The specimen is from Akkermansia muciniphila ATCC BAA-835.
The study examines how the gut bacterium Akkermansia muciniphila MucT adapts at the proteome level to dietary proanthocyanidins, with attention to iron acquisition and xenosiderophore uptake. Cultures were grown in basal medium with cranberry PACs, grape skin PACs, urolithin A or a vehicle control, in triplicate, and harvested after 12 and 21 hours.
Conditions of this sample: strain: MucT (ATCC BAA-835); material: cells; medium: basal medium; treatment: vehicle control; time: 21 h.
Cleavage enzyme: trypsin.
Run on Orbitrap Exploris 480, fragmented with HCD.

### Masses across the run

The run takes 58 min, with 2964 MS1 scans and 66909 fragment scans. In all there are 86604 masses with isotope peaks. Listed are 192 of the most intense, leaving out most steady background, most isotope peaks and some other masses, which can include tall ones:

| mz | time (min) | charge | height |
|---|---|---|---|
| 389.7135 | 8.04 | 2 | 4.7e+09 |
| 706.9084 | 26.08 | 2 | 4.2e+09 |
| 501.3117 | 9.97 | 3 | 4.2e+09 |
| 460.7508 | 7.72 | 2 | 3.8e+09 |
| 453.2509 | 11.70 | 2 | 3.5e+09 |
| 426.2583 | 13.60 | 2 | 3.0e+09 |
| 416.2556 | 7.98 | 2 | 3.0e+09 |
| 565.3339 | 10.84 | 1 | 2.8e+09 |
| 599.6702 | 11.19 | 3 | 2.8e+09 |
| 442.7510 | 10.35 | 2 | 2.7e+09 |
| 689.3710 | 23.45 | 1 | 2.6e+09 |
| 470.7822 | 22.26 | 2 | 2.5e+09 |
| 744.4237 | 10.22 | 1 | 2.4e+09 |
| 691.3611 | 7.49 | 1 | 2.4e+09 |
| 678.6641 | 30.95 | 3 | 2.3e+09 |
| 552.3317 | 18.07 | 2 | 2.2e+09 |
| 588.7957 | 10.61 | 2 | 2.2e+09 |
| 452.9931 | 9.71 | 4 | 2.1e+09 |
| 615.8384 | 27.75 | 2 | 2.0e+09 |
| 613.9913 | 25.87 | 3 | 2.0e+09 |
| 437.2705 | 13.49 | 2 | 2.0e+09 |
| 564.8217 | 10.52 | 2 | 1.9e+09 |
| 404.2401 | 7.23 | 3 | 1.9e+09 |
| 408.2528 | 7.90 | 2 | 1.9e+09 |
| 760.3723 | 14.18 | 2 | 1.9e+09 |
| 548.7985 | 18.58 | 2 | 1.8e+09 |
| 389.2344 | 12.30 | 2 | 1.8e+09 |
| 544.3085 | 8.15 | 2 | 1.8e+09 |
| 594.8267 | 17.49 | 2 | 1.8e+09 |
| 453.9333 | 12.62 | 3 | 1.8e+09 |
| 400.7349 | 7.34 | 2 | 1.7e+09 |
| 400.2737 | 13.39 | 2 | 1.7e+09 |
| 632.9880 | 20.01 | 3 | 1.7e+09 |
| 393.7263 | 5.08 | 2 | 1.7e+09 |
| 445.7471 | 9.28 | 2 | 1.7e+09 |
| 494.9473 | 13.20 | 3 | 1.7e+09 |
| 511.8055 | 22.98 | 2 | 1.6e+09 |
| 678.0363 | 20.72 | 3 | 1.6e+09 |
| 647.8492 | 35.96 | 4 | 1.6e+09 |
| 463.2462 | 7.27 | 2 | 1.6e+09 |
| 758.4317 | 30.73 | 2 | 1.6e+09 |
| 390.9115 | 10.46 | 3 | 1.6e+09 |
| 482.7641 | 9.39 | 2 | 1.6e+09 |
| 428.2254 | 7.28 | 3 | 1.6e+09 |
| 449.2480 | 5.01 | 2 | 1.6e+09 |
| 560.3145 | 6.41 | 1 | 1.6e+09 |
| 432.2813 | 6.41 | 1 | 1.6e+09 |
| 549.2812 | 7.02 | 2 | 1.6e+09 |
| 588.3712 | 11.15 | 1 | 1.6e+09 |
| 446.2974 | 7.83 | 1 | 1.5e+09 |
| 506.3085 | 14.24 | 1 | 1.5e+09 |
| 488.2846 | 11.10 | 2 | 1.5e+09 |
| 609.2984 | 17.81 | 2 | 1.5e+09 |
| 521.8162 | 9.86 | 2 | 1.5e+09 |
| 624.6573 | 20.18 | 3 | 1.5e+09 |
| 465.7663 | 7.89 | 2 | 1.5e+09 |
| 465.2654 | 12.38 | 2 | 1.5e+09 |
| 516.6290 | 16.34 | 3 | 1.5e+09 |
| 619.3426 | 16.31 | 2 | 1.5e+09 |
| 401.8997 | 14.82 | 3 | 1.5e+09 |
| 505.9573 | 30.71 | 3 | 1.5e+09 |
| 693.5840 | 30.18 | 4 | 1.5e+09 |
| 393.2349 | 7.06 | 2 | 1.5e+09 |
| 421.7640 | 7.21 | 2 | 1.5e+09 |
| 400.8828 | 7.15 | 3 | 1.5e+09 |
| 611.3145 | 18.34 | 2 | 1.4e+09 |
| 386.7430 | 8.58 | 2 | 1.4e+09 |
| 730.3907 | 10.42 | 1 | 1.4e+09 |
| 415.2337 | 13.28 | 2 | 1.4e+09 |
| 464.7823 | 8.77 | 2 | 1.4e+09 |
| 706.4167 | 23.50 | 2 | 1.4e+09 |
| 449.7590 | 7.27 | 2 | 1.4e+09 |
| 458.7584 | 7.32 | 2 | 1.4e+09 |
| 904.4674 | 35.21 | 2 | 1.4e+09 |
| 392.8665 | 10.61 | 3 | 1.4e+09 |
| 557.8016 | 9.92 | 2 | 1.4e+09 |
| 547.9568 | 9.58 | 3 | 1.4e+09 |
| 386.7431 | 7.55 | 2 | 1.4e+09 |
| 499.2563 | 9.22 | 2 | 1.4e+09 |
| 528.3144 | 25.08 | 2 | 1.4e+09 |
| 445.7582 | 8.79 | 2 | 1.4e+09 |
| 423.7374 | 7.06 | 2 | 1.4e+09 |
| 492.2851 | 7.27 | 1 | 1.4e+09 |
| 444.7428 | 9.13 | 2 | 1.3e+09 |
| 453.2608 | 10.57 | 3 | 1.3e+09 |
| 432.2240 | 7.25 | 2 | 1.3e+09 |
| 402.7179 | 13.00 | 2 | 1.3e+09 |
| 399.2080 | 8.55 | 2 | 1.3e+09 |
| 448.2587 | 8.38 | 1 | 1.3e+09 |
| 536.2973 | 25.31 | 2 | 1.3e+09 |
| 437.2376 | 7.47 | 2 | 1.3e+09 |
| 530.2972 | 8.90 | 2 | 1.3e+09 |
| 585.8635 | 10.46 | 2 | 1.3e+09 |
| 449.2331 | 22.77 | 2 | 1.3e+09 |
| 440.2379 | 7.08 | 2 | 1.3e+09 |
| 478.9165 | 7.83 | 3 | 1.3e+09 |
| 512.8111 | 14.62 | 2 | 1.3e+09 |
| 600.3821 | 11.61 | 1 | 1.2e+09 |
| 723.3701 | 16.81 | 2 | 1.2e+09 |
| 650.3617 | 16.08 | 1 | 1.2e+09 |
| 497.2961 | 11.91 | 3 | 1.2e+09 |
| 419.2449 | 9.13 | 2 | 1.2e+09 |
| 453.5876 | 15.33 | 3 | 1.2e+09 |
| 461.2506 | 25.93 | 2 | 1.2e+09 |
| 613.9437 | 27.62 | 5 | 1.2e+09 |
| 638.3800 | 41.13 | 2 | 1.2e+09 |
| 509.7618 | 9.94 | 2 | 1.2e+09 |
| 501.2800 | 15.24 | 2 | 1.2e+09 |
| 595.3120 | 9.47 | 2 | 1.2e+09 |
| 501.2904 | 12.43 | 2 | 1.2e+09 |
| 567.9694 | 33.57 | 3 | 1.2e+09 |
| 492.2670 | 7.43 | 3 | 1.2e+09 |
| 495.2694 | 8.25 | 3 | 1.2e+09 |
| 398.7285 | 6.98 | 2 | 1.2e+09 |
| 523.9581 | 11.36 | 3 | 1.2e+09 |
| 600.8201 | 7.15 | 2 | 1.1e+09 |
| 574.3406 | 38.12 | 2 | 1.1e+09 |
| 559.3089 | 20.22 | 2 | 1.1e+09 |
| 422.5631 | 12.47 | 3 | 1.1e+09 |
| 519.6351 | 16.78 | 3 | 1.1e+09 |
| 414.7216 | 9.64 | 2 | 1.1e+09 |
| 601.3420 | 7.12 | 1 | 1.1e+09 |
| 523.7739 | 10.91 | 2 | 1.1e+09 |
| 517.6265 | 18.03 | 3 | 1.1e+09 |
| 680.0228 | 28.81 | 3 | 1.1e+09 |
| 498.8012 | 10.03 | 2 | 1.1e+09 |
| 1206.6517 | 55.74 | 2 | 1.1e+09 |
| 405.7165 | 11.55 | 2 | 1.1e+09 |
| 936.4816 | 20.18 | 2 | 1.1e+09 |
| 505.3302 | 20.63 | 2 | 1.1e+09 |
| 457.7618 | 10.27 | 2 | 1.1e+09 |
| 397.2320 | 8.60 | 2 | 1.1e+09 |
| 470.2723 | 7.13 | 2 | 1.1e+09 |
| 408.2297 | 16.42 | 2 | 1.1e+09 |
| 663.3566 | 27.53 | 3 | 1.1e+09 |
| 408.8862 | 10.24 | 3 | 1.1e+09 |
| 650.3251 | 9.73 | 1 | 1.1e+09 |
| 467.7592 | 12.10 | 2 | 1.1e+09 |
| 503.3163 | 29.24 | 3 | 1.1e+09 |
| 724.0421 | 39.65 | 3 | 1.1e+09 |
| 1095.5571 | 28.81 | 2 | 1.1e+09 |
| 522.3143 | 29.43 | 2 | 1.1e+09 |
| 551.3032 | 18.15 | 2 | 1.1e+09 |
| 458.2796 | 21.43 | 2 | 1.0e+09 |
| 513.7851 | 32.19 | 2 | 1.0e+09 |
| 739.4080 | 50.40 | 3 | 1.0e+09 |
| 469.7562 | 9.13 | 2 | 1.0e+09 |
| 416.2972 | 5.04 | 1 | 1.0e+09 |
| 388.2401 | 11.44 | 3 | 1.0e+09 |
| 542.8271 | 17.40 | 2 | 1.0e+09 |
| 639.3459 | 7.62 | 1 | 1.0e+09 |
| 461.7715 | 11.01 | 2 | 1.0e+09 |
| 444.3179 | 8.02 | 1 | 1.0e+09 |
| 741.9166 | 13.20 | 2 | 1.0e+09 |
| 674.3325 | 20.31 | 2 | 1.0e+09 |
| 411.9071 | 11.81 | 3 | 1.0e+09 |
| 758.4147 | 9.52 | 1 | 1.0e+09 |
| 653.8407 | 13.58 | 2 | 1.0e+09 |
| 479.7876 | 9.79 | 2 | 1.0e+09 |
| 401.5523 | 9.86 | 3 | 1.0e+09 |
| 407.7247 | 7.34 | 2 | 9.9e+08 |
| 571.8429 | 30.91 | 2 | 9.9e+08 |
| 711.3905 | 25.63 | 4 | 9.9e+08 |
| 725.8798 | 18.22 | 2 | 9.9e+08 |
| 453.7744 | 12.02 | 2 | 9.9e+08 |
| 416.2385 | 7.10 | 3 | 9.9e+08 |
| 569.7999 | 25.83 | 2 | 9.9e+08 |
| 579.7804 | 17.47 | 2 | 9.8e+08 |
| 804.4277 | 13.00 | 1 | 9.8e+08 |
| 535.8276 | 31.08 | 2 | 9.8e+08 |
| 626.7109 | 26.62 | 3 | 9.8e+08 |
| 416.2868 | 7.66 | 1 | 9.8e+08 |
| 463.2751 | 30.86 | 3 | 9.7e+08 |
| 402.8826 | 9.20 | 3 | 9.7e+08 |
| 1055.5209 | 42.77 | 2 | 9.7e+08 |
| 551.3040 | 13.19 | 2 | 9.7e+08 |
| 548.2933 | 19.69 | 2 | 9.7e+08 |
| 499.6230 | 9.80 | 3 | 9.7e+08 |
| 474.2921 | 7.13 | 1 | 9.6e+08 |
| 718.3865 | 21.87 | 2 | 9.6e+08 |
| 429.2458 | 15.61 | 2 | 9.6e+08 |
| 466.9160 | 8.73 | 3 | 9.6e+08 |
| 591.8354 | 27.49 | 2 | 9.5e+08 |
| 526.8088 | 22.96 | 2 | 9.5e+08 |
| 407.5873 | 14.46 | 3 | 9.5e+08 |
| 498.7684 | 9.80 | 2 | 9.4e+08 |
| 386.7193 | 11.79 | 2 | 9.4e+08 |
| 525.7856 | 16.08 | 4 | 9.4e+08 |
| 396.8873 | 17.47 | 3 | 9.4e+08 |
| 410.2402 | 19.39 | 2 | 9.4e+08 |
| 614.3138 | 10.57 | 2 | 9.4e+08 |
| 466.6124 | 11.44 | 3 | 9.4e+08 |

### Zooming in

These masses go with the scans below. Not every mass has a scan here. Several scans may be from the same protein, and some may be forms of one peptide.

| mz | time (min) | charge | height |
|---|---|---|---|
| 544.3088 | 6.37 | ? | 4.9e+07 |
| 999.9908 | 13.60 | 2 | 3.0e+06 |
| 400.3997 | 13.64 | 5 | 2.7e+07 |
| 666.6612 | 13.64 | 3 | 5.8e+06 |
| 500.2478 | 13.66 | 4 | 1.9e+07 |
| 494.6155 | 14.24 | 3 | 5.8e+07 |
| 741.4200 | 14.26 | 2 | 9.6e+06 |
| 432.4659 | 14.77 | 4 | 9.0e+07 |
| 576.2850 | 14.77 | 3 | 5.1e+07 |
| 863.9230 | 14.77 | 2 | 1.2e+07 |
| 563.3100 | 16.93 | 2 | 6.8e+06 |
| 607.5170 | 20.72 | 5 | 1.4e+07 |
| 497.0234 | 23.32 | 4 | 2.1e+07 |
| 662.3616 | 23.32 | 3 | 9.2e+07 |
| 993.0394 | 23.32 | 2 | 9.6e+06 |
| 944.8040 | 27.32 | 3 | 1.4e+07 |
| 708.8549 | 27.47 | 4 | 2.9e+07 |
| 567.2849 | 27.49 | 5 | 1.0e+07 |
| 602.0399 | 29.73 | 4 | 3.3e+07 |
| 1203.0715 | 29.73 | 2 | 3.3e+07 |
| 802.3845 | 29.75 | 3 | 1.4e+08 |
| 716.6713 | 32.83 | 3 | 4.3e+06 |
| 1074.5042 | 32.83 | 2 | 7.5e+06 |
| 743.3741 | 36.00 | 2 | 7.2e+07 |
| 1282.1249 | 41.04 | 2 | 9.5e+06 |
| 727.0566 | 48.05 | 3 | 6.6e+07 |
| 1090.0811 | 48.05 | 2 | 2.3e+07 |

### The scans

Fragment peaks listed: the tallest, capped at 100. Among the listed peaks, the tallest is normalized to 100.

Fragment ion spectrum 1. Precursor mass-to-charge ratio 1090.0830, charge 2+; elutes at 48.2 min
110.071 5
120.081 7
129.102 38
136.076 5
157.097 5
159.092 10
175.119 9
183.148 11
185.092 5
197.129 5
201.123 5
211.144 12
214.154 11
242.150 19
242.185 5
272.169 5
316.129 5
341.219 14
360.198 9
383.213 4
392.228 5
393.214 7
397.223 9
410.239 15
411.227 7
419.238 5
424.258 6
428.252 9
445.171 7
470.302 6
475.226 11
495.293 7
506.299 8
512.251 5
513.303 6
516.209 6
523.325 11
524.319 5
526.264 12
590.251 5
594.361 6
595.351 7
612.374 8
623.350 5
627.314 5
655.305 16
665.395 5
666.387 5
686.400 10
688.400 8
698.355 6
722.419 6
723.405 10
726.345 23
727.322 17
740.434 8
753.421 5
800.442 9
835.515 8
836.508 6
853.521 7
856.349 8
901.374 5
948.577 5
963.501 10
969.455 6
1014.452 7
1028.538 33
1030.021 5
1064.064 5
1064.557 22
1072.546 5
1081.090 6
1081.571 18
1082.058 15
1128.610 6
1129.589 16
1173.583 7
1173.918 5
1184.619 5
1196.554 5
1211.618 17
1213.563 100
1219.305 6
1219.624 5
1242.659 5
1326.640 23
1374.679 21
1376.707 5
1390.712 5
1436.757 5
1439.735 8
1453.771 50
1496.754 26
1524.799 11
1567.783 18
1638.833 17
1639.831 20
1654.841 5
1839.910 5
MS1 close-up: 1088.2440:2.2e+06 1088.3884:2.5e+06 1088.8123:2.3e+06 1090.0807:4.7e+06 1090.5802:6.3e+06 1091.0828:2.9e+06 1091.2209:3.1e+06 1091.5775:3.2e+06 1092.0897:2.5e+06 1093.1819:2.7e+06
Peak identities: 110.07 [imm. H] | 120.08 [imm. F] | 175.12 [y1] | 183.15 [int. IP-28] | 201.12 [int. SI] | 211.14 [int. IP] | 214.15 [a2] | 242.15 [b2] | 341.22 [b3] | 360.20 [y3] | 410.24 [b4-18] | 411.23 [b4-17] | 428.25 [b4] | 475.23 [y4] | 523.33 [b5-18] | 590.25 [y5] | 594.36 [b6-18] | 595.35 [b6-17] | 612.37 [b6] | 655.31 [y11-17^2] | 665.40 [b7-18] | 666.39 [b7-17] | 722.42 [b8-18] | 723.41 [b8-17] | 727.32 [y6] | 740.43 [b8] | 835.52 [b9-18] | 853.52 [b9] | 856.35 [y7] | 948.58 [b10-18] | 969.46 [y8] | 1081.09 [precursor-18^2] | 1081.57 [precursor-17^2] | 1196.55 [y10-17] | 1213.56 [y10] | 1326.64 [y11] | 1439.74 [y12] | 1496.75 [y13] | 1567.78 [y14] | 1638.83 [y15] | 1639.83 [y15 M+1]
Candidate sequences:
#1 QLVSIAAGLIPFLEHDDANR 99%

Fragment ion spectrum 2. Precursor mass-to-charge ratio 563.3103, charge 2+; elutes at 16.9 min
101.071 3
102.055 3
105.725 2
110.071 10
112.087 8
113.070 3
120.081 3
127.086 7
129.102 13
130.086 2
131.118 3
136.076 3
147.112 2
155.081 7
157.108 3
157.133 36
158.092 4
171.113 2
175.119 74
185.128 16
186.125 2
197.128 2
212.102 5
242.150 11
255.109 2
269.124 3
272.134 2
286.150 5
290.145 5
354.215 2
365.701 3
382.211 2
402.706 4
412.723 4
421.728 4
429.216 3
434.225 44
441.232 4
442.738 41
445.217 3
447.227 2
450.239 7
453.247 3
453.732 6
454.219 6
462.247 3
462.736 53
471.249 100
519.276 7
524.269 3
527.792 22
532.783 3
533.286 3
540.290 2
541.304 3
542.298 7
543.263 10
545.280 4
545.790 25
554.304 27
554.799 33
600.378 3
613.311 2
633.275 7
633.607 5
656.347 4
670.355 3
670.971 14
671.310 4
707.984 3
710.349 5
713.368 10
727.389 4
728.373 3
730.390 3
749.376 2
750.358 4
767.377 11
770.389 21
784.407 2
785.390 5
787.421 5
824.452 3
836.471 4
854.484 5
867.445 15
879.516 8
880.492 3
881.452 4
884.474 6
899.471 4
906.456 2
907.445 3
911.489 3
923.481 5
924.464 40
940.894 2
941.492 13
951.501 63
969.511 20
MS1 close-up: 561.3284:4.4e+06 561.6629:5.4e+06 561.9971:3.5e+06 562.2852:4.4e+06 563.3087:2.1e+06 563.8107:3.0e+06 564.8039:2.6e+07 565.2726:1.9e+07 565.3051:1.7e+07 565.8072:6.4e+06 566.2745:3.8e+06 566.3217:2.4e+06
Peak identities: 112.09 [imm. R-17] | 127.09 [int. GP-28] | 155.08 [int. GP] | 157.11 [y1-18] | 157.13 [a2] | 158.09 [y1-17] | 171.11 [int. LG] | 175.12 [y1] | 185.13 [b2] | 212.10 [int. GPG] | 242.15 [b3] | 269.12 [int. GPGG] | 272.13 [y2-18] | 290.15 [y2] | 365.70 [y6^2] | 429.22 [y3-17] | 434.23 [y8-17^2] | 442.74 [y8^2] | 453.25 [b6] | 462.25 [y9-18^2] | 462.74 [y9-17^2] | 471.25 [y9^2] | 519.28 [y10-17^2] | 527.79 [y10^2] | 543.26 [y4-17] | 554.30 [precursor-18^2] | 554.80 [precursor-17^2] | 656.35 [y5-17] | 713.37 [y6-17] | 730.39 [y6] | 770.39 [y7-17] | 787.42 [y7] | 836.47 [b9] | 867.45 [y8-17] | 884.47 [y8] | 923.48 [y9-18] | 924.46 [y9-17] | 941.49 [y9] | 951.50 [b10]
Candidate sequences:
#1 ALGPGGLNRDR 99%

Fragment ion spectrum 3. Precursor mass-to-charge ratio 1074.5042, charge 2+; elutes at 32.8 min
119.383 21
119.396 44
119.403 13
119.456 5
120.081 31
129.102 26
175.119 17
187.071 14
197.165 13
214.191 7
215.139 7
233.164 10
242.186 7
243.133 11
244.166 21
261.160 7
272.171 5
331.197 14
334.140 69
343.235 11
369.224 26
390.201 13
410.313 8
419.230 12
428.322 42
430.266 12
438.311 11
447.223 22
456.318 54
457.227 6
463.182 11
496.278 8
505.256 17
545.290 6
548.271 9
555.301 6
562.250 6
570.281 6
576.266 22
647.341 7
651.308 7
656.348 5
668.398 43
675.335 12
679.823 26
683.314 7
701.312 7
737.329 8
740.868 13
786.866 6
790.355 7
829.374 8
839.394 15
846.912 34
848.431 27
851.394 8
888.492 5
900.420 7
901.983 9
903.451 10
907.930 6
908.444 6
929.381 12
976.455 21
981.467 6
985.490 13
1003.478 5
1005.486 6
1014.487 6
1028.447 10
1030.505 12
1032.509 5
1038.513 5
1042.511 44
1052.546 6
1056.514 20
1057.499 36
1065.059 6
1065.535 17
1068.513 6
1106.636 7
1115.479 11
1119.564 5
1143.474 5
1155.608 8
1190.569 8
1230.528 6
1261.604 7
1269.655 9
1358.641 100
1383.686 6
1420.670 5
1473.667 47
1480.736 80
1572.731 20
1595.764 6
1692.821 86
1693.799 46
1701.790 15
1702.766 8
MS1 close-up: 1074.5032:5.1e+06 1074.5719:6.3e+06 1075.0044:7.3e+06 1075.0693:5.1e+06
Peak identities: 120.08 [imm. F] | 129.10 [y1-18] | 187.07 [b2] | 244.17 [y2] | 331.20 [y3] | 334.14 [b3] | 390.20 [int. EFI] | 419.23 [a4] | 430.27 [y4] | 447.22 [b4] | 457.23 [int. IEVD] | 545.29 [y5] | 548.27 [a5] | 576.27 [b5] | 647.34 [a6] | 675.34 [b6] | 679.82 [y12^2] | 683.31 [int. PADVHY] | 737.33 [y13^2] | 786.87 [y14^2] | 790.36 [b7] | 839.39 [y7] | 851.39 [y15^2] | 907.93 [y16^2] | 976.46 [y8] | 981.47 [y17^2] | 1358.64 [y12] | 1473.67 [y13] | 1572.73 [y14] | 1701.79 [y15]
Candidate sequences:
#1 GEFIEVDPADVHYMDVSPK 99%
Probable second peptide in the scan: KITIPDPNNIGPMTTWPPR [z=2] - 175.12 [y1] | 242.19 [b2] | 272.17 [y2] | 343.24 [b3] | 369.22 [y3] | 456.32 [b4] | 555.30 [y4] | 656.35 [y5] | 668.40 [b6] | 985.49 [y8] | 1042.51 [y9] | 1383.69 [y12] | 1480.74 [y13] | 1595.76 [y14] | 1692.82 [y15]

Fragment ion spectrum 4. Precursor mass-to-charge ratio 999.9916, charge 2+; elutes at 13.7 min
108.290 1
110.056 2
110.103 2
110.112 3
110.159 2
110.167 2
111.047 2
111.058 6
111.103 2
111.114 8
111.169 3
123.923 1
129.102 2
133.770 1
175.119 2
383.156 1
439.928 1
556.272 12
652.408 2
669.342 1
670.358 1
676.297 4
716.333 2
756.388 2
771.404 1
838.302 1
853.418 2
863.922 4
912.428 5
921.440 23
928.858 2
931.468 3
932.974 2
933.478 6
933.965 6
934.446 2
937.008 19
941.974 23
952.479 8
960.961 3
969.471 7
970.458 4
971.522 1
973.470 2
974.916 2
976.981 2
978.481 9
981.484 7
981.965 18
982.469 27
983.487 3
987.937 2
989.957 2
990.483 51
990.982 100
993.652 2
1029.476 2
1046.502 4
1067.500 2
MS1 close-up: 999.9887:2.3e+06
Peak identities: 175.12 [y1] | 676.30 [b6] | 853.42 [y7] | 863.92 [y15^2] | 912.43 [b16^2] | 931.47 [b8] | 932.97 [y16-18^2] | 933.48 [y16-18^2 M+1] | 941.97 [y16^2] | 952.48 [y8] | 990.48 [precursor-18^2] | 990.98 [precursor-17^2] | 1029.48 [b9-17] | 1046.50 [b9] | 1067.50 [y9]
Candidate sequences:
#1 DRAGFEVRDVHPSHYGR at M+1 80%
#2 other 20%

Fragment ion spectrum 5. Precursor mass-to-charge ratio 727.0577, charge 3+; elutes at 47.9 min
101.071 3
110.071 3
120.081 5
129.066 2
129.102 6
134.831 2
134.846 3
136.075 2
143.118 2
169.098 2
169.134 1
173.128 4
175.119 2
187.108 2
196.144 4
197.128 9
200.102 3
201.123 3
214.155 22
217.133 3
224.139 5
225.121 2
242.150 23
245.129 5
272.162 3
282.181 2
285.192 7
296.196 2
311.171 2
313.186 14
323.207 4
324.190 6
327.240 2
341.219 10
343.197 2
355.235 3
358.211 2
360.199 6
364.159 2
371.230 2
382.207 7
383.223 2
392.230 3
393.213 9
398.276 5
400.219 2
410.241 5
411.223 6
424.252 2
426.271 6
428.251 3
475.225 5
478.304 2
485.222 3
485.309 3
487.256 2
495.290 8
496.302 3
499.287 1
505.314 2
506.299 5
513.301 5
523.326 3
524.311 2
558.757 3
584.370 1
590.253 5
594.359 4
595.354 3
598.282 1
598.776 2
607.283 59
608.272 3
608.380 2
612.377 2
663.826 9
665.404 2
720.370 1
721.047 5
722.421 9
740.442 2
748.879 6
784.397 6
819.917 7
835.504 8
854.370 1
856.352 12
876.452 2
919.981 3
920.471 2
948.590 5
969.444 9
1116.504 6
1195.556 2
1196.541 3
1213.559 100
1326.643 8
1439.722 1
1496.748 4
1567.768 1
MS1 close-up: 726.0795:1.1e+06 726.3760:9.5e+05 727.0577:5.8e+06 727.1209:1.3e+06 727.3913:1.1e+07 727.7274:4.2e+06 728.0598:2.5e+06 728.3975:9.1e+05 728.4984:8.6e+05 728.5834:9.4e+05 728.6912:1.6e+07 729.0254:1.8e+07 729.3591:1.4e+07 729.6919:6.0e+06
Same neutral mass as scan 1, at another charge and at about the same time. The peaks in common include scan 1's y5, y7, y8, y10, y11, y12, y13 and y14.
Peak identities: 101.07 [a1] | 110.07 [imm. H] | 120.08 [imm. F] | 129.07 [int. AG] | 169.10 [int. VS-18] | 173.13 [int. SI-28] | 175.12 [y1] | 187.11 [int. VS] | 200.10 [int. AAG] | 201.12 [int. SI] | 214.16 [a2] | 217.13 [int. PF-28] | 224.14 [b2-18] | 225.12 [b2-17] | 242.15 [b2] | 245.13 [int. PF] | 272.16 [int. SIA] | 313.19 [int. IAAG] | 323.21 [b3-18] | 324.19 [b3-17] | 341.22 [b3] | 343.20 [int. SIAA] | 355.24 [int. AGLI] | 358.21 [int. IPF] | 360.20 [y3] | 364.16 [y6^2] | 371.23 [int. VSIA] | 410.24 [b4-18] | 411.22 [b4-17] | 428.25 [b4] | 475.23 [y4] | 485.22 [y8^2] | 487.26 [int. PFLE] | 523.33 [b5-18] | 524.31 [b5-17] | 558.76 [y9^2] | 590.25 [y5] | 594.36 [b6-18] | 598.28 [y10-18^2] | 598.78 [y10-17^2] | 607.28 [y10^2] | 612.38 [b6] | 663.83 [y11^2] | 665.40 [b7-18] | 720.37 [y12^2] | 721.05 [precursor-18^3] | 722.42 [b8-18] | 748.88 [y13^2] | 784.40 [y14^2] | 819.92 [y15^2] | 835.50 [b9-18] | 856.35 [y7] | 876.45 [y16^2] | 919.98 [y17^2] | 948.59 [b10-18] | 969.44 [y8] | 1116.50 [y9] | 1195.56 [y10-18] | 1196.54 [y10-17] | 1213.56 [y10] | 1326.64 [y11] | 1439.72 [y12] | 1496.75 [y13] | 1567.77 [y14]
Candidate sequences:
#1 QLVSIAAGLIPFLEHDDANR 99%

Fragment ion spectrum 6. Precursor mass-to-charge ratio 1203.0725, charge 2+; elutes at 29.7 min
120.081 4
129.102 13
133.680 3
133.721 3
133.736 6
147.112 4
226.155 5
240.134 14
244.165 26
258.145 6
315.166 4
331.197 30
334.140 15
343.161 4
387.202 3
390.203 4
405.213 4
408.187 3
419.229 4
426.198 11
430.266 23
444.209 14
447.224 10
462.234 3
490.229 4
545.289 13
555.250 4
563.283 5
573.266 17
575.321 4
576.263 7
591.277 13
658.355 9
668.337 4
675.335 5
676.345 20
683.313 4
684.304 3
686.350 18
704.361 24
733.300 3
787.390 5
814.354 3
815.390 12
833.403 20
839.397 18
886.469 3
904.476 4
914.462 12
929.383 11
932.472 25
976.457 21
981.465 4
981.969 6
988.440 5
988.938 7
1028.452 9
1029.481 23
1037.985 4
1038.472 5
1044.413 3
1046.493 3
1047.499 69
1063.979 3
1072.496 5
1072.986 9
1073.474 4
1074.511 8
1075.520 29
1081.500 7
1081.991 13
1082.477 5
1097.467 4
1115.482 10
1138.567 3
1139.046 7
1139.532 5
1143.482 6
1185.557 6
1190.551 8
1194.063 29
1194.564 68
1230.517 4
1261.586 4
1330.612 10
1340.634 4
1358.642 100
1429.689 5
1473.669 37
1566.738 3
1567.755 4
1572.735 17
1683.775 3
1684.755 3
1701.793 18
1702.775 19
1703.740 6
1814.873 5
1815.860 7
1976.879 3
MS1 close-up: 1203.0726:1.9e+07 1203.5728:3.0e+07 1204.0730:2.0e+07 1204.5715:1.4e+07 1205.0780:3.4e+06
Against scan 3, this peptide measures about 257.14 Da heavier. Recurring here: scan 3's y5, y7, y8, y12, y13, y14, y15 and y17^2. Shifted by that mass: scan 3's b2 to 444.21 (b4 here), b3 to 591.28 (b5 here), b4 to 704.36 (b6 here), b5 to 833.40 (b7 here), b6 to 932.47 (b8 here).
Peak identities: 120.08 [imm. F] | 129.10 [y1-18] | 147.11 [y1] | 226.16 [y2-18] | 240.13 [b2-18] | 244.17 [y2] | 258.15 [b2] | 315.17 [b3] | 331.20 [y3] | 334.14 [int. GEF] | 390.20 [int. EFI] | 426.20 [b4-18] | 430.27 [y4] | 444.21 [b4] | 447.22 [int. GEFI] | 462.23 [int. KGEF] | 545.29 [y5] | 563.28 [a5] | 573.27 [b5-18] | 591.28 [b5] | 683.31 [int. PADVHY] | 686.35 [b6-18] | 704.36 [b6] | 815.39 [b7-18] | 833.40 [b7] | 839.40 [y7] | 904.48 [a8] | 914.46 [b8-18] | 932.47 [b8] | 976.46 [y8] | 981.47 [y17^2] | 981.97 [y17^2 M+1] | 988.44 [b17^2] | 988.94 [b17^2 M+1] | 1029.48 [b9-18] | 1047.50 [b9] | 1072.99 [b19-17^2] | 1075.52 [y9] | 1081.50 [b19^2] | 1190.55 [y10] | 1194.06 [precursor-18^2] | 1194.56 [precursor-17^2] | 1261.59 [y11] | 1330.61 [b12] | 1340.63 [y12-18] | 1358.64 [y12] | 1429.69 [b13] | 1473.67 [y13] | 1566.74 [b14] | 1567.76 [b14 M+1] | 1572.74 [y14] | 1683.78 [y15-18] | 1684.76 [y15-17] | 1701.79 [y15] | 1814.87 [y16]
Candidate sequences:
#1 EKGEFIEVDPADVHYMDVSPK 99%

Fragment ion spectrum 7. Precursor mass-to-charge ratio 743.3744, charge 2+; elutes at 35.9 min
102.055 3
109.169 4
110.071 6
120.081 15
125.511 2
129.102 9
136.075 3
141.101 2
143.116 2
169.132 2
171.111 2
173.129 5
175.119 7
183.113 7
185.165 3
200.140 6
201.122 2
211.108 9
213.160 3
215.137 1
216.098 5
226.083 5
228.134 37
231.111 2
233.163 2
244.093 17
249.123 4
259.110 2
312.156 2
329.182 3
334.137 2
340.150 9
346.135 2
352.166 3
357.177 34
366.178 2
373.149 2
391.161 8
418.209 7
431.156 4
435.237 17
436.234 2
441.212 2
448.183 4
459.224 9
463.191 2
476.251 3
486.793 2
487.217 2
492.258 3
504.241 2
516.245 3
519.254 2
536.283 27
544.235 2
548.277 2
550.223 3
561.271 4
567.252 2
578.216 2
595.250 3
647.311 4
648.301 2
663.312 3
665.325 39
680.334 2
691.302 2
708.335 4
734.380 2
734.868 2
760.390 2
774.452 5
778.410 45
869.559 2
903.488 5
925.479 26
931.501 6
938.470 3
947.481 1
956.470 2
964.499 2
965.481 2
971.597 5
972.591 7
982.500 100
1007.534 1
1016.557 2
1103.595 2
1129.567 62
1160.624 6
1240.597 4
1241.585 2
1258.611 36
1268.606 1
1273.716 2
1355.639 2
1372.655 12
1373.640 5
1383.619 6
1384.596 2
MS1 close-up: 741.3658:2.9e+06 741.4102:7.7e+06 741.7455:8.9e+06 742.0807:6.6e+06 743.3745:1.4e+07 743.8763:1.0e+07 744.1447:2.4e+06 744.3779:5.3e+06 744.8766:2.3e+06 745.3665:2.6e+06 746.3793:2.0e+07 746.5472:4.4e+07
Peak identities: 102.06 [imm. E] | 120.08 [imm. F] | 136.08 [imm. Y] | 175.12 [y1] | 200.14 [a2] | 211.11 [b2-17] | 216.10 [int. NE-28] | 226.08 [int. NE-18] | 228.13 [b2] | 244.09 [int. NE] | 329.18 [a3] | 340.15 [b3-17] | 352.17 [int. FGF] | 357.18 [b3] | 373.15 [int. NEF-18] | 391.16 [int. NEF] | 418.21 [y3-17] | 435.24 [y3] | 448.18 [int. NEFG] | 476.25 [a4] | 487.22 [b4-17] | 504.24 [b4] | 519.25 [y4-17] | 536.28 [y4] | 544.24 [b5-17] | 561.27 [b5] | 647.31 [y5-18] | 648.30 [y5-17] | 665.33 [y5] | 691.30 [b6-17] | 708.34 [b6] | 778.41 [y6] | 925.48 [y7] | 965.48 [y8-17] | 982.50 [y8] | 1129.57 [y9] | 1240.60 [y10-18] | 1241.59 [y10-17] | 1258.61 [y10] | 1372.66 [y11]
Candidate sequences:
#1 INEFGFIETPYR 99%

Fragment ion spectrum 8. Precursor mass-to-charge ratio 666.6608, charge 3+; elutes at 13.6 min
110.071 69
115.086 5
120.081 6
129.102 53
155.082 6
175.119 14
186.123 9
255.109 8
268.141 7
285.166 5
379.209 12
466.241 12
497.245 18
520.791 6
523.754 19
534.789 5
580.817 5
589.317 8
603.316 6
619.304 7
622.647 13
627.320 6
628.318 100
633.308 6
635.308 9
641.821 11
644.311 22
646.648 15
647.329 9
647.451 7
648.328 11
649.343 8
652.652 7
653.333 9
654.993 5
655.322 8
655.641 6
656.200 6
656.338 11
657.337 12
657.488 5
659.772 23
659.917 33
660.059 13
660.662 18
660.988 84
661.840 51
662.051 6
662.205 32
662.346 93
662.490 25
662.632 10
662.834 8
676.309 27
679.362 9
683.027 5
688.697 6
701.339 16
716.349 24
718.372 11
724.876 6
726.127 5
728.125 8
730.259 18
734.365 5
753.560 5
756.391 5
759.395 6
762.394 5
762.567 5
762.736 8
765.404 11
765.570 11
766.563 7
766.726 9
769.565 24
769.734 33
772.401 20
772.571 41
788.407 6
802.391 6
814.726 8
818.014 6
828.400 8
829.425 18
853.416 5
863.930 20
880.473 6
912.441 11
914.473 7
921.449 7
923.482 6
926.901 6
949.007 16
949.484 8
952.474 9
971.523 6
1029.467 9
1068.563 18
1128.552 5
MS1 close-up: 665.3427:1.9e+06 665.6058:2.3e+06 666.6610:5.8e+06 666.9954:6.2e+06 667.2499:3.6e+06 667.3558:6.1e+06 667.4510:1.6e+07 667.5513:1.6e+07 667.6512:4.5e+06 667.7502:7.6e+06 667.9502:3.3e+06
Peak identities: 110.07 [imm. H] | 120.08 [imm. F] | 175.12 [y1] | 255.11 [b2-17] | 285.17 [int. RAG] | 466.24 [b8^2] | 523.75 [b9^2] | 619.30 [y5] | 628.32 [y16^3] | 633.31 [b11-17^2] | 641.82 [b11^2] | 653.33 [y11-17^2] | 660.66 [precursor-18^3] | 660.99 [precursor-17^3] | 661.84 [y11^2] | 676.31 [b6] | 716.35 [y6] | 802.39 [b14^2] | 828.40 [y14^2] | 853.42 [y7] | 863.93 [y15^2] | 912.44 [b16^2] | 952.47 [y8] | 1029.47 [b9-17] | 1128.55 [b10-17]
Candidate sequences:
#1 DRAGFEVRDVHPSHYGR 99%

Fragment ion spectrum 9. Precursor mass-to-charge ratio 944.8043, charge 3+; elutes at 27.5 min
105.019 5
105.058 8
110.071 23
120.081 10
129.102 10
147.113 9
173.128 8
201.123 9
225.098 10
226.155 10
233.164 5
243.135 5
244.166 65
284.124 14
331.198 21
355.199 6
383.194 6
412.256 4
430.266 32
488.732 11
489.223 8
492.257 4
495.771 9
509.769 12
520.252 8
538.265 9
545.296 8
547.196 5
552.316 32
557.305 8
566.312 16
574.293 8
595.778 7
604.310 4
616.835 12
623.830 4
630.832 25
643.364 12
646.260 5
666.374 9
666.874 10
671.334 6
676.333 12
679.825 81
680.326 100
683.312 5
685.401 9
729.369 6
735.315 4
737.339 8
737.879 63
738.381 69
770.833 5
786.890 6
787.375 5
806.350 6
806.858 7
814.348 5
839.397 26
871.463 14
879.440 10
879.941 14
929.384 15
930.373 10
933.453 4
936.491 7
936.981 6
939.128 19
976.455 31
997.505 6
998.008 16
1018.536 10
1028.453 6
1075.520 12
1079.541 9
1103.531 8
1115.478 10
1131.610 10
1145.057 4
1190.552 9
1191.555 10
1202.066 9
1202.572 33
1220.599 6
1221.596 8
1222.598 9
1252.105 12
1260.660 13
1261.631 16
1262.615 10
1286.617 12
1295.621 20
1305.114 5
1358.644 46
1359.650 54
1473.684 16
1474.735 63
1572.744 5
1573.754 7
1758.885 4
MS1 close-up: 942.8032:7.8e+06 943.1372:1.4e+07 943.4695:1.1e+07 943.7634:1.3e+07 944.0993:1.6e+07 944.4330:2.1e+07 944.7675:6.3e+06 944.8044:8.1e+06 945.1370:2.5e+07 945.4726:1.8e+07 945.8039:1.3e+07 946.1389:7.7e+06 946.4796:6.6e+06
Compared with scan 6, this peptide measures about 427.26 Da heavier. The peaks in common include scan 6's y4, y5, y7, y8, y9, y10, y12 and y14. Shifted by that mass: scan 6's b2 to 685.40 (b6 here), b4 to 871.46 (b8 here), b5 to 1018.54 (b9 here), b6 to 1131.61 (b10 here), b7 to 1260.66 (b11 here).
Peak identities: 110.07 [imm. H] | 120.08 [imm. F] | 129.10 [y1-18] | 147.11 [y1] | 173.13 [a2] | 201.12 [b2] | 226.16 [y2-18] | 243.14 [int. IE] | 244.17 [y2] | 284.12 [int. DPA] | 331.20 [y3] | 383.19 [int. VDPA] | 412.26 [y4-18] | 430.27 [y4] | 488.73 [y8^2] | 509.77 [b9^2] | 520.25 [int. PADVH] | 538.27 [y9^2] | 545.30 [y5] | 547.20 [int. HYMD] | 557.31 [b5] | 566.31 [b10^2] | 595.78 [y10^2] | 630.83 [b11^2] | 676.33 [y6] | 679.83 [y12^2] | 680.33 [y12^2 M+1] | 683.31 [int. PADVHY] | 685.40 [b6] | 729.37 [b13-17^2] | 737.34 [y13^2] | 737.88 [b13^2] | 738.38 [b13^2 M+1] | 839.40 [y7] | 871.46 [b8] | 879.44 [b16^2] | 879.94 [b16^2 M+1] | 939.13 [precursor-17^3] | 976.46 [y8] | 997.51 [b18^2] | 1018.54 [b9] | 1075.52 [y9] | 1131.61 [b10] | 1190.55 [y10] | 1191.56 [y10 M+1] | 1202.07 [b21^2] | 1260.66 [b11] | 1286.62 [b23-17^2] | 1358.64 [y12] | 1359.65 [y12 M+1] | 1572.74 [y14] | 1573.75 [y14 M+1]
Candidate sequences:
#1 VTAREKGEFIEVDPADVHYMDVSPK 99%

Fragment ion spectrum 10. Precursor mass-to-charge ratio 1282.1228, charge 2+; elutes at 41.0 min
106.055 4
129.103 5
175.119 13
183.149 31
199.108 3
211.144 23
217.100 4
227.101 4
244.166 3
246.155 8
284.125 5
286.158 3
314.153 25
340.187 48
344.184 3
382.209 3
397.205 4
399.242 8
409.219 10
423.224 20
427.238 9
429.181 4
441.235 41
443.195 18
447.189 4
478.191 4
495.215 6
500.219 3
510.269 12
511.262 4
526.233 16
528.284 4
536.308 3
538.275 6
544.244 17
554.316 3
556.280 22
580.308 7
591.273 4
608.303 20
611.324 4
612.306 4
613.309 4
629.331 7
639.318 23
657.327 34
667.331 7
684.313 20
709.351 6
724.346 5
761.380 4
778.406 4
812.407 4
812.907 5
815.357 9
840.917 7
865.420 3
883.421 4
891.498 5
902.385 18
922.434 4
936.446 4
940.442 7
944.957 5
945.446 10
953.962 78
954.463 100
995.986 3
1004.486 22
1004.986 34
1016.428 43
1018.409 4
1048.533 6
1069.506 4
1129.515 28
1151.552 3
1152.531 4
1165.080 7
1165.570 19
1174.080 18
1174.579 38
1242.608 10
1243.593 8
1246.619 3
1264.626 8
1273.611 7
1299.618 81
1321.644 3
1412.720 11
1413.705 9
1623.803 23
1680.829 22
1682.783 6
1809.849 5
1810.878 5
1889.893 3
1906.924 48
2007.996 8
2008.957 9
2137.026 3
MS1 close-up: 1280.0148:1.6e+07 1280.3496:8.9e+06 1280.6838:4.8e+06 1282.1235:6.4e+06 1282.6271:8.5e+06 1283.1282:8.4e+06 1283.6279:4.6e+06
Peak identities: 175.12 [y1] | 183.15 [int. PI-28] | 199.11 [int. TP] | 211.14 [int. PI] | 217.10 [b2] | 227.10 [int. PE] | 246.16 [y2] | 284.13 [int. PEG] | 286.16 [a3] | 314.15 [b3] | 340.19 [int. PIE] | 344.18 [int. IET] | 382.21 [int. GPNI] | 399.24 [a4] | 409.22 [y3] | 427.24 [b4] | 441.24 [int. PIET] | 443.20 [int. CPIE] | 510.27 [y4] | 528.28 [a5] | 538.28 [b5-18] | 556.28 [b5] | 608.30 [int. PEGPNI] | 629.33 [a6] | 639.32 [b6-18] | 657.33 [b6] | 667.33 [int. PIETPE] | 684.31 [y5] | 812.41 [y14^2] | 812.91 [y14^2 M+1] | 815.36 [y6] | 840.92 [y15^2] | 865.42 [b8-18] | 883.42 [b8] | 902.39 [y7] | 922.43 [b9-18] | 940.44 [b9] | 944.96 [y17-18^2] | 945.45 [y17-17^2] | 953.96 [y17^2] | 954.46 [y17^2 M+1] | 995.99 [y18-17^2] | 1004.49 [y18^2] | 1004.99 [y18^2 M+1] | 1016.43 [y8] | 1129.52 [y9] | 1151.55 [b11] | 1165.08 [y21-18^2] | 1165.57 [y21-17^2] | 1174.08 [y21^2] | 1174.58 [y21^2 M+1] | 1242.61 [y10] | 1246.62 [b12-18] | 1264.63 [b12] | 1273.61 [precursor-17^2] | 1299.62 [y11] | 1321.64 [b13] | 1412.72 [y12] | 1623.80 [y14] | 1680.83 [y15] | 1809.85 [y16] | 1889.89 [y17-17] | 1906.92 [y17] | 2137.03 [y19]
Candidate sequences:
#1 ICPIETPEGPNIGLINSMC[Propionamide]TYAR 90%

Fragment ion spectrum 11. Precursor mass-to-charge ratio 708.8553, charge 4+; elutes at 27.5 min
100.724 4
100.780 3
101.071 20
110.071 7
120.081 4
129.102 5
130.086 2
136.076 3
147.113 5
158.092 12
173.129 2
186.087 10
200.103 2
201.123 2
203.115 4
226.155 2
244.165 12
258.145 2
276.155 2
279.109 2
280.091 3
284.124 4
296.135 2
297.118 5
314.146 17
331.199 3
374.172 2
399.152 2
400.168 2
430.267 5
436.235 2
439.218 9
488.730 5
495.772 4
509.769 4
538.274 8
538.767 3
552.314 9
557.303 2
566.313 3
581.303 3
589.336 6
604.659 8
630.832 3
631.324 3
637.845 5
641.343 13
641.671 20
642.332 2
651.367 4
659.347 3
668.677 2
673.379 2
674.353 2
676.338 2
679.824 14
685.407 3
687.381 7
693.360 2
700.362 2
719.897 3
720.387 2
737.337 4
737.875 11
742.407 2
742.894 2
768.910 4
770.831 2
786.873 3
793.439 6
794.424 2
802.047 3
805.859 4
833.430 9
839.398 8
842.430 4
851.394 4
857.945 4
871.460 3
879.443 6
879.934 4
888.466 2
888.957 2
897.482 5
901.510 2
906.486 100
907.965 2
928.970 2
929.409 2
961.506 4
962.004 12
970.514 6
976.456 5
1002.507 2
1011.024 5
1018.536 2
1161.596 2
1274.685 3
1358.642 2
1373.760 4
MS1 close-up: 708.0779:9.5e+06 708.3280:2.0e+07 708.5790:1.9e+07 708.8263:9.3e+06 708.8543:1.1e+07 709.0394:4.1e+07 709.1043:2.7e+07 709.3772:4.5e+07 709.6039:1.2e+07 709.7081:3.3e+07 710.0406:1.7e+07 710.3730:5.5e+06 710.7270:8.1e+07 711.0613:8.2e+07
The same neutral mass as scan 9, in a different charge state and at about the same time. Recurring here: that scan's y4, y6, y7, y8, y8^2, y12, y12^2 and y13^2.
Peak identities: 110.07 [imm. H] | 120.08 [imm. F] | 129.10 [y1-18] | 130.09 [y1-17] | 136.08 [imm. Y] | 147.11 [y1] | 173.13 [a2] | 201.12 [b2] | 226.16 [y2-18] | 244.17 [y2] | 284.12 [int. DPA] | 331.20 [y3] | 399.15 [int. DPAD] | 430.27 [y4] | 436.24 [b8^2] | 488.73 [y8^2] | 509.77 [b9^2] | 557.30 [b5] | 566.31 [b10^2] | 630.83 [b11^2] | 676.34 [y6] | 679.82 [y12^2] | 685.41 [b6] | 737.34 [y13^2] | 737.88 [b13^2] | 786.87 [y14^2] | 839.40 [y7] | 851.39 [y15^2] | 871.46 [b8] | 879.44 [b16^2] | 928.97 [b17^2] | 976.46 [y8] | 1018.54 [b9] | 1358.64 [y12]
Candidate sequences:
#1 VTAREKGEFIEVDPADVHYMDVSPK 99%
Probable second peptide in the scan: NAQPEFMHLRHILVYEK [z=3] - 186.09 [b2] | 276.16 [y2] | 314.15 [b3] | 439.22 [y3] | 651.37 [y5] | 901.51 [y7]

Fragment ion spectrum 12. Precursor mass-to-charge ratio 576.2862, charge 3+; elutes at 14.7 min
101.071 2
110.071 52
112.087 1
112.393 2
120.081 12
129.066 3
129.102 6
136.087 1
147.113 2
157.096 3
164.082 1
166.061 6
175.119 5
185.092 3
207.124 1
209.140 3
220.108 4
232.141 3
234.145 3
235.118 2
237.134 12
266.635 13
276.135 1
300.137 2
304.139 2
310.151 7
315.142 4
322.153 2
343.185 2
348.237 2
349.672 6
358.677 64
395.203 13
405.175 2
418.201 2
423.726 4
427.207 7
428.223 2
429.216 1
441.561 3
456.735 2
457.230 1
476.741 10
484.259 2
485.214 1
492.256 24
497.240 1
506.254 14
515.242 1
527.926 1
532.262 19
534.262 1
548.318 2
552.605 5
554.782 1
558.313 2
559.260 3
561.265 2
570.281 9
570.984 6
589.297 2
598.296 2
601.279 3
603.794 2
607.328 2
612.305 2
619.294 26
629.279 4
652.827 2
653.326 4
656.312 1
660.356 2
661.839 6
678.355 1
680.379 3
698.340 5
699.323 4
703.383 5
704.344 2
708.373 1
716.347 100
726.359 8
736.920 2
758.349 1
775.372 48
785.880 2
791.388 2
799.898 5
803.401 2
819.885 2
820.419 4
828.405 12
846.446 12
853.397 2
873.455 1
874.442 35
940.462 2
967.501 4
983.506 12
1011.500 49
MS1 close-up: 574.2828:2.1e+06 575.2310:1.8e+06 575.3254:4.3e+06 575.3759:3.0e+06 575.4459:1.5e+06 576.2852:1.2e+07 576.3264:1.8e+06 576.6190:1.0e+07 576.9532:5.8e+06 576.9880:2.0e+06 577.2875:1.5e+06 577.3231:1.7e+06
Compared with scan 8, this peptide measures about 271.12 Da lighter. Recurring here: scan 8's y1, y5, y6, y11^2 and y14^2. Shifted by that mass, divided by the ion's charge: scan 8's b6 to 405.18 (b4 here), b11^2 to 506.25 (b9^2 here).
Peak identities: 101.07 [a2] | 110.07 [imm. H] | 112.09 [imm. R-17] | 120.08 [imm. F] | 129.07 [b2] | 157.10 [int. PS-28] | 175.12 [y1] | 185.09 [int. PS] | 207.12 [int. HP-28] | 209.14 [int. VH-28] | 232.14 [y2] | 235.12 [int. HP] | 237.13 [int. VH] | 266.64 [y4^2] | 276.14 [b3] | 304.14 [int. HPS-18] | 310.15 [y5^2] | 322.15 [int. HPS] | 349.67 [y6-18^2] | 358.68 [y6^2] | 395.20 [y3] | 405.18 [b4] | 418.20 [y7-18^2] | 427.21 [y7^2] | 429.22 [b8-17^2] | 476.74 [y8^2] | 485.21 [int. PSHY] | 506.25 [b9^2] | 532.26 [y4] | 552.61 [y14^3] | 554.78 [b10^2] | 570.28 [precursor-18^3] | 598.30 [b11^2] | 601.28 [y5-18] | 603.79 [y10-17^2] | 612.31 [y10^2] | 619.29 [y5] | 652.83 [y11-18^2] | 653.33 [y11-17^2] | 661.84 [y11^2] | 698.34 [y6-18] | 699.32 [y6-17] | 716.35 [y6] | 726.36 [y12^2] | 758.35 [b7-17] | 775.37 [b7] | 791.39 [y13-17^2] | 799.90 [y13^2] | 819.89 [y14-17^2] | 828.41 [y14^2] | 846.45 [a8] | 874.44 [b8] | 983.51 [a9] | 1011.50 [b9]
Candidate sequences:
#1 AGFEVRDVHPSHYGR 99%

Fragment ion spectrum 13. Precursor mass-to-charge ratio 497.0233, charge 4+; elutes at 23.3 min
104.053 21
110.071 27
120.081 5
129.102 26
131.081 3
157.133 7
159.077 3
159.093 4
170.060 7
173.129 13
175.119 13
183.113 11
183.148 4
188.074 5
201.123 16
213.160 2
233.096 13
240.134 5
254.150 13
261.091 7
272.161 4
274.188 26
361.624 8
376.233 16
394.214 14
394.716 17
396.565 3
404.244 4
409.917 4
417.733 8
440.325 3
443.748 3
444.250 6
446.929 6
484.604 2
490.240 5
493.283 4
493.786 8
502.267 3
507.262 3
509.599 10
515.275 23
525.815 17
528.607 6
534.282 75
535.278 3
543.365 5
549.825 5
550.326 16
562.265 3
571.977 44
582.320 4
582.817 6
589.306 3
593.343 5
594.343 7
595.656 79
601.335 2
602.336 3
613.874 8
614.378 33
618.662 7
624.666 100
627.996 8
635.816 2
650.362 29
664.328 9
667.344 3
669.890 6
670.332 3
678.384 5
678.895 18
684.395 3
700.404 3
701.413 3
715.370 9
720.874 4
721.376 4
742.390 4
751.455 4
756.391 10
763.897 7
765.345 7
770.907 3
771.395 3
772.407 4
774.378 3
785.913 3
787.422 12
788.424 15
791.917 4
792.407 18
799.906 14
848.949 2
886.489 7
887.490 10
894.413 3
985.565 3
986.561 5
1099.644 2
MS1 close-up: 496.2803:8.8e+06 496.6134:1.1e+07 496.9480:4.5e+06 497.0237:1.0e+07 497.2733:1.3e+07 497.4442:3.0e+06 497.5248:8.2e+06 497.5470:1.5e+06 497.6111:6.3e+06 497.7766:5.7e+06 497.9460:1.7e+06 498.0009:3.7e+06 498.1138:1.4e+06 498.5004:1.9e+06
Peak identities: 120.08 [imm. F] | 131.08 [int. SA-28] | 159.08 [int. SA] | 173.13 [a2] | 175.12 [y1] | 183.11 [b2-18] | 201.12 [b2] | 254.15 [b3-18] | 272.16 [b3] | 274.19 [y2] | 417.73 [y7^2] | 515.28 [y14^3] | 534.28 [y15^3] | 571.98 [y16^3] | 589.31 [y5-18] | 595.66 [y17^3] | 624.67 [y18^3] | 715.37 [y13-17^2] | 763.90 [y14-17^2] | 772.41 [y14^2] | 792.41 [y15-17^2] | 848.95 [y16-17^2]
Candidate sequences:
#1 LSALGPGGLNRDRAGFEVR 99%
Probable second peptide in the scan: MEKLVVHGGFTLR [z=3] - 261.09 [b2] | 502.27 [b4] | 593.34 [y5] | 601.34 [b5] | 650.36 [y6] | 700.40 [b6] | 787.42 [y7] | 886.49 [y8]

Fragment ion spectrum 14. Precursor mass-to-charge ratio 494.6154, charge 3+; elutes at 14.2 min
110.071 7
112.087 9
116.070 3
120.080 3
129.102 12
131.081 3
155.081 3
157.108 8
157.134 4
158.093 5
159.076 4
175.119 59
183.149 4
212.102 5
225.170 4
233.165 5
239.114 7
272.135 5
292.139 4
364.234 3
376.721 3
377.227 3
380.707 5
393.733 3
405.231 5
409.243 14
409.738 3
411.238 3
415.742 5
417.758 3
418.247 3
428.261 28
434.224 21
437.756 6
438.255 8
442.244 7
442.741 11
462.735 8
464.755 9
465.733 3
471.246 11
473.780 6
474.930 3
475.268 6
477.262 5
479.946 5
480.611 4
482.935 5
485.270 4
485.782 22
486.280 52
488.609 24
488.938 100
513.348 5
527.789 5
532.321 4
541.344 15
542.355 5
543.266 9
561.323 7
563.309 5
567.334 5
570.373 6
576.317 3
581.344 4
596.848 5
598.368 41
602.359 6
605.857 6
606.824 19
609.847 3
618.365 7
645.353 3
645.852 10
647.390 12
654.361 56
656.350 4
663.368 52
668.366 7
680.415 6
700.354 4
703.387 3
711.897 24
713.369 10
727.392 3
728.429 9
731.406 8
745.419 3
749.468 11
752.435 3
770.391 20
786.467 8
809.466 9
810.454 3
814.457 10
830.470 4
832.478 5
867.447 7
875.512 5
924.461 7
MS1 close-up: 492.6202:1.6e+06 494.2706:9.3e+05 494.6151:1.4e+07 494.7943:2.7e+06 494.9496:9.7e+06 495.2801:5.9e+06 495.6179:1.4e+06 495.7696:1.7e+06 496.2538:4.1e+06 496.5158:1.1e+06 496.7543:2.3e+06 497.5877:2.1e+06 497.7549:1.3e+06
Compared with scan 2, this peptide measures about 356.22 Da heavier. Recurring here: scan 2's y1, y8^2, y9^2 and y10^2. Moved by the same mass: that scan's b2 to 541.34 (b5 here), b3 to 598.37 (b6 here), b6 to 809.47 (b9 here).
Peak identities: 112.09 [imm. R-17] | 131.08 [int. SA-28] | 155.08 [int. GP] | 157.11 [y1-18] | 158.09 [y1-17] | 159.08 [int. SA] | 175.12 [y1] | 212.10 [int. GPG] | 272.14 [y2-18] | 376.72 [b8^2] | 405.23 [b9^2] | 411.24 [b4-17] | 428.26 [b4] | 434.22 [y8-17^2] | 442.74 [y8^2] | 462.74 [y9-17^2] | 471.25 [y9^2] | 488.61 [precursor-18^3] | 488.94 [precursor-17^3] | 513.35 [a5] | 527.79 [y10^2] | 541.34 [b5] | 543.27 [y4-17] | 563.31 [y11^2] | 570.37 [a6] | 581.34 [b6-17] | 596.85 [b12^2] | 598.37 [b6] | 606.82 [y12^2] | 645.35 [b13-18^2] | 645.85 [b13-17^2] | 654.36 [b13^2] | 656.35 [y5-17] | 663.37 [y13^2] | 713.37 [y6-17] | 752.44 [b8] | 770.39 [y7-17] | 809.47 [b9] | 867.45 [y8-17] | 924.46 [y9-17]
Candidate sequences:
#1 RLSALGPGGLNRDR 99%

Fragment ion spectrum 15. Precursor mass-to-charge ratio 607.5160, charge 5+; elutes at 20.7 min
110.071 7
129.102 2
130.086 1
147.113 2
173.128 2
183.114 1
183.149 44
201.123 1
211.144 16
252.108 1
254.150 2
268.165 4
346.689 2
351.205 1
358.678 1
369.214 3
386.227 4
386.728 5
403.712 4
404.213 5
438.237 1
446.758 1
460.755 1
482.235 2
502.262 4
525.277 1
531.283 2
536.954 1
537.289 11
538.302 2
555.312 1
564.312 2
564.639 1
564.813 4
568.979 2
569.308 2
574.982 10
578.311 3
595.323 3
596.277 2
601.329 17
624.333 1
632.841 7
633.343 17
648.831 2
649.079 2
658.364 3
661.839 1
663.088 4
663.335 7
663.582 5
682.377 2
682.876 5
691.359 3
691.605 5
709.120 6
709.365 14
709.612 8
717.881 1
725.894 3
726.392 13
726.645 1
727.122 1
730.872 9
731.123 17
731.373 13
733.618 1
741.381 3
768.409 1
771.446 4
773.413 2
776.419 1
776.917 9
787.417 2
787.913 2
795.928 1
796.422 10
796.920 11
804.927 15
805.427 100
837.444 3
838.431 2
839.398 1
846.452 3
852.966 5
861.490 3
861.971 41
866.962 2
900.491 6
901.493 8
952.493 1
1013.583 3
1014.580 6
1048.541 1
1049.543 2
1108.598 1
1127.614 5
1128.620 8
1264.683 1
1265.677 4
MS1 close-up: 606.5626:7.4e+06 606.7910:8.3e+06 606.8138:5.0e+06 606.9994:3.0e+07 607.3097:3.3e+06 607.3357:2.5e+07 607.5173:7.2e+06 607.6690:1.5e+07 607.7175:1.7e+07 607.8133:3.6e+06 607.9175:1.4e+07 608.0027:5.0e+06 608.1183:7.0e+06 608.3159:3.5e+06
Peak identities: 110.07 [imm. H] | 173.13 [a2] | 183.11 [b2-18] | 201.12 [b2] | 254.15 [b3-18] | 358.68 [y6^2] | 661.84 [y11^2] | 773.41 [b22^3] | 952.49 [y8]
Candidate sequences:
#1 LSALGPGGLNRDRAGFEVRDVHPSHYGR 60%
#2 other 40%

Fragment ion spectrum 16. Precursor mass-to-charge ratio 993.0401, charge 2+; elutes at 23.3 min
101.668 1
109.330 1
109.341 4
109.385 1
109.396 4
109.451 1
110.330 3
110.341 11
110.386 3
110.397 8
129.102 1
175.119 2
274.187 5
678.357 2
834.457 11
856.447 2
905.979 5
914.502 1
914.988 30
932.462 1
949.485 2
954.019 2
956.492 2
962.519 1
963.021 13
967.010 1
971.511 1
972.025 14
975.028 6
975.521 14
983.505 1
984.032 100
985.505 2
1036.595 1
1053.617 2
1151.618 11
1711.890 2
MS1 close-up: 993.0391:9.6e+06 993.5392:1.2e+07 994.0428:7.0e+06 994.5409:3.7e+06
Peak identities: 175.12 [y1] | 274.19 [y2] | 678.36 [y6] | 834.46 [y7] | 856.45 [b17^2] | 905.98 [b18^2] | 932.46 [y8-17] | 949.49 [y8] | 984.03 [precursor-18^2] | 1036.60 [b11] | 1151.62 [b12] | 1711.89 [b17]
Candidate sequences:
#1 LSALGPGGLNRDRAGFEVR 90%

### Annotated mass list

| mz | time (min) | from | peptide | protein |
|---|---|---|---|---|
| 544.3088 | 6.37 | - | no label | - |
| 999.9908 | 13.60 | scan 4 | DRAGFEVRDVHPSHYGR at M+1 (uncertain) | rpoB, if the peptide is right |
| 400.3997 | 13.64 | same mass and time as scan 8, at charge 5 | DRAGFEVRDVHPSHYGR | rpoB |
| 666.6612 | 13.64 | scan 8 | DRAGFEVRDVHPSHYGR | rpoB |
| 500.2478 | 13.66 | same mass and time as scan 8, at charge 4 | DRAGFEVRDVHPSHYGR | rpoB |
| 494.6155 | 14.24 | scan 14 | RLSALGPGGLNRDR | rpoB |
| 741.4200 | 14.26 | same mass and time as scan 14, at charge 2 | RLSALGPGGLNRDR | rpoB |
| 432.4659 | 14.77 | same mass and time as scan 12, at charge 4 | AGFEVRDVHPSHYGR | rpoB |
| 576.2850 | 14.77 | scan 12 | AGFEVRDVHPSHYGR | rpoB |
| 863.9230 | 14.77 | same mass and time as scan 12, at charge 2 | AGFEVRDVHPSHYGR | rpoB |
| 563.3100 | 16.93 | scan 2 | ALGPGGLNRDR | rpoB |
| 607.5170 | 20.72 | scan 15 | LSALGPGGLNRDRAGFEVRDVHPSHYGR (uncertain) | rpoB, if the peptide is right |
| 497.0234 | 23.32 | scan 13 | LSALGPGGLNRDRAGFEVR | rpoB |
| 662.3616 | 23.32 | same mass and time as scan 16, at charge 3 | LSALGPGGLNRDRAGFEVR | rpoB |
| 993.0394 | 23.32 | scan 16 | LSALGPGGLNRDRAGFEVR | rpoB |
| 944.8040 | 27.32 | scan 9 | VTAREKGEFIEVDPADVHYMDVSPK | rpoB |
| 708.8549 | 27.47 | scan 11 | VTAREKGEFIEVDPADVHYMDVSPK | rpoB |
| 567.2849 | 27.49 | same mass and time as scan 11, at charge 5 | VTAREKGEFIEVDPADVHYMDVSPK | rpoB |
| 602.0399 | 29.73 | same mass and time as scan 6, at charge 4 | EKGEFIEVDPADVHYMDVSPK | rpoB |
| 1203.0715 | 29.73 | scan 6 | EKGEFIEVDPADVHYMDVSPK | rpoB |
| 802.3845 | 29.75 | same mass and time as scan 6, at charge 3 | EKGEFIEVDPADVHYMDVSPK | rpoB |
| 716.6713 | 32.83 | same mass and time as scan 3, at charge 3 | GEFIEVDPADVHYMDVSPK | rpoB |
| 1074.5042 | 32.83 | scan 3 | GEFIEVDPADVHYMDVSPK | rpoB |
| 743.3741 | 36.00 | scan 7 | INEFGFIETPYR | rpoB |
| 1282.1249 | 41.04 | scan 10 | ICPIETPEGPNIGLINSMC[Propionamide]TYAR | rpoB |
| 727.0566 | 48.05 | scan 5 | QLVSIAAGLIPFLEHDDANR | rpoB |
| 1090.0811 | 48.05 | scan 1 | QLVSIAAGLIPFLEHDDANR | rpoB |

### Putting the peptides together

- Scans 1, 2, 3, 5, 6, 7, 8, 9, 10, 11, 12, 13, 14 and 16: 11 peptides of DNA-directed RNA polymerase subunit beta (rpoB, B2UQY2). These scans cover residues 463-526 and 568-612 of its 1312 residues. Scans 4 and 15 may belong here too.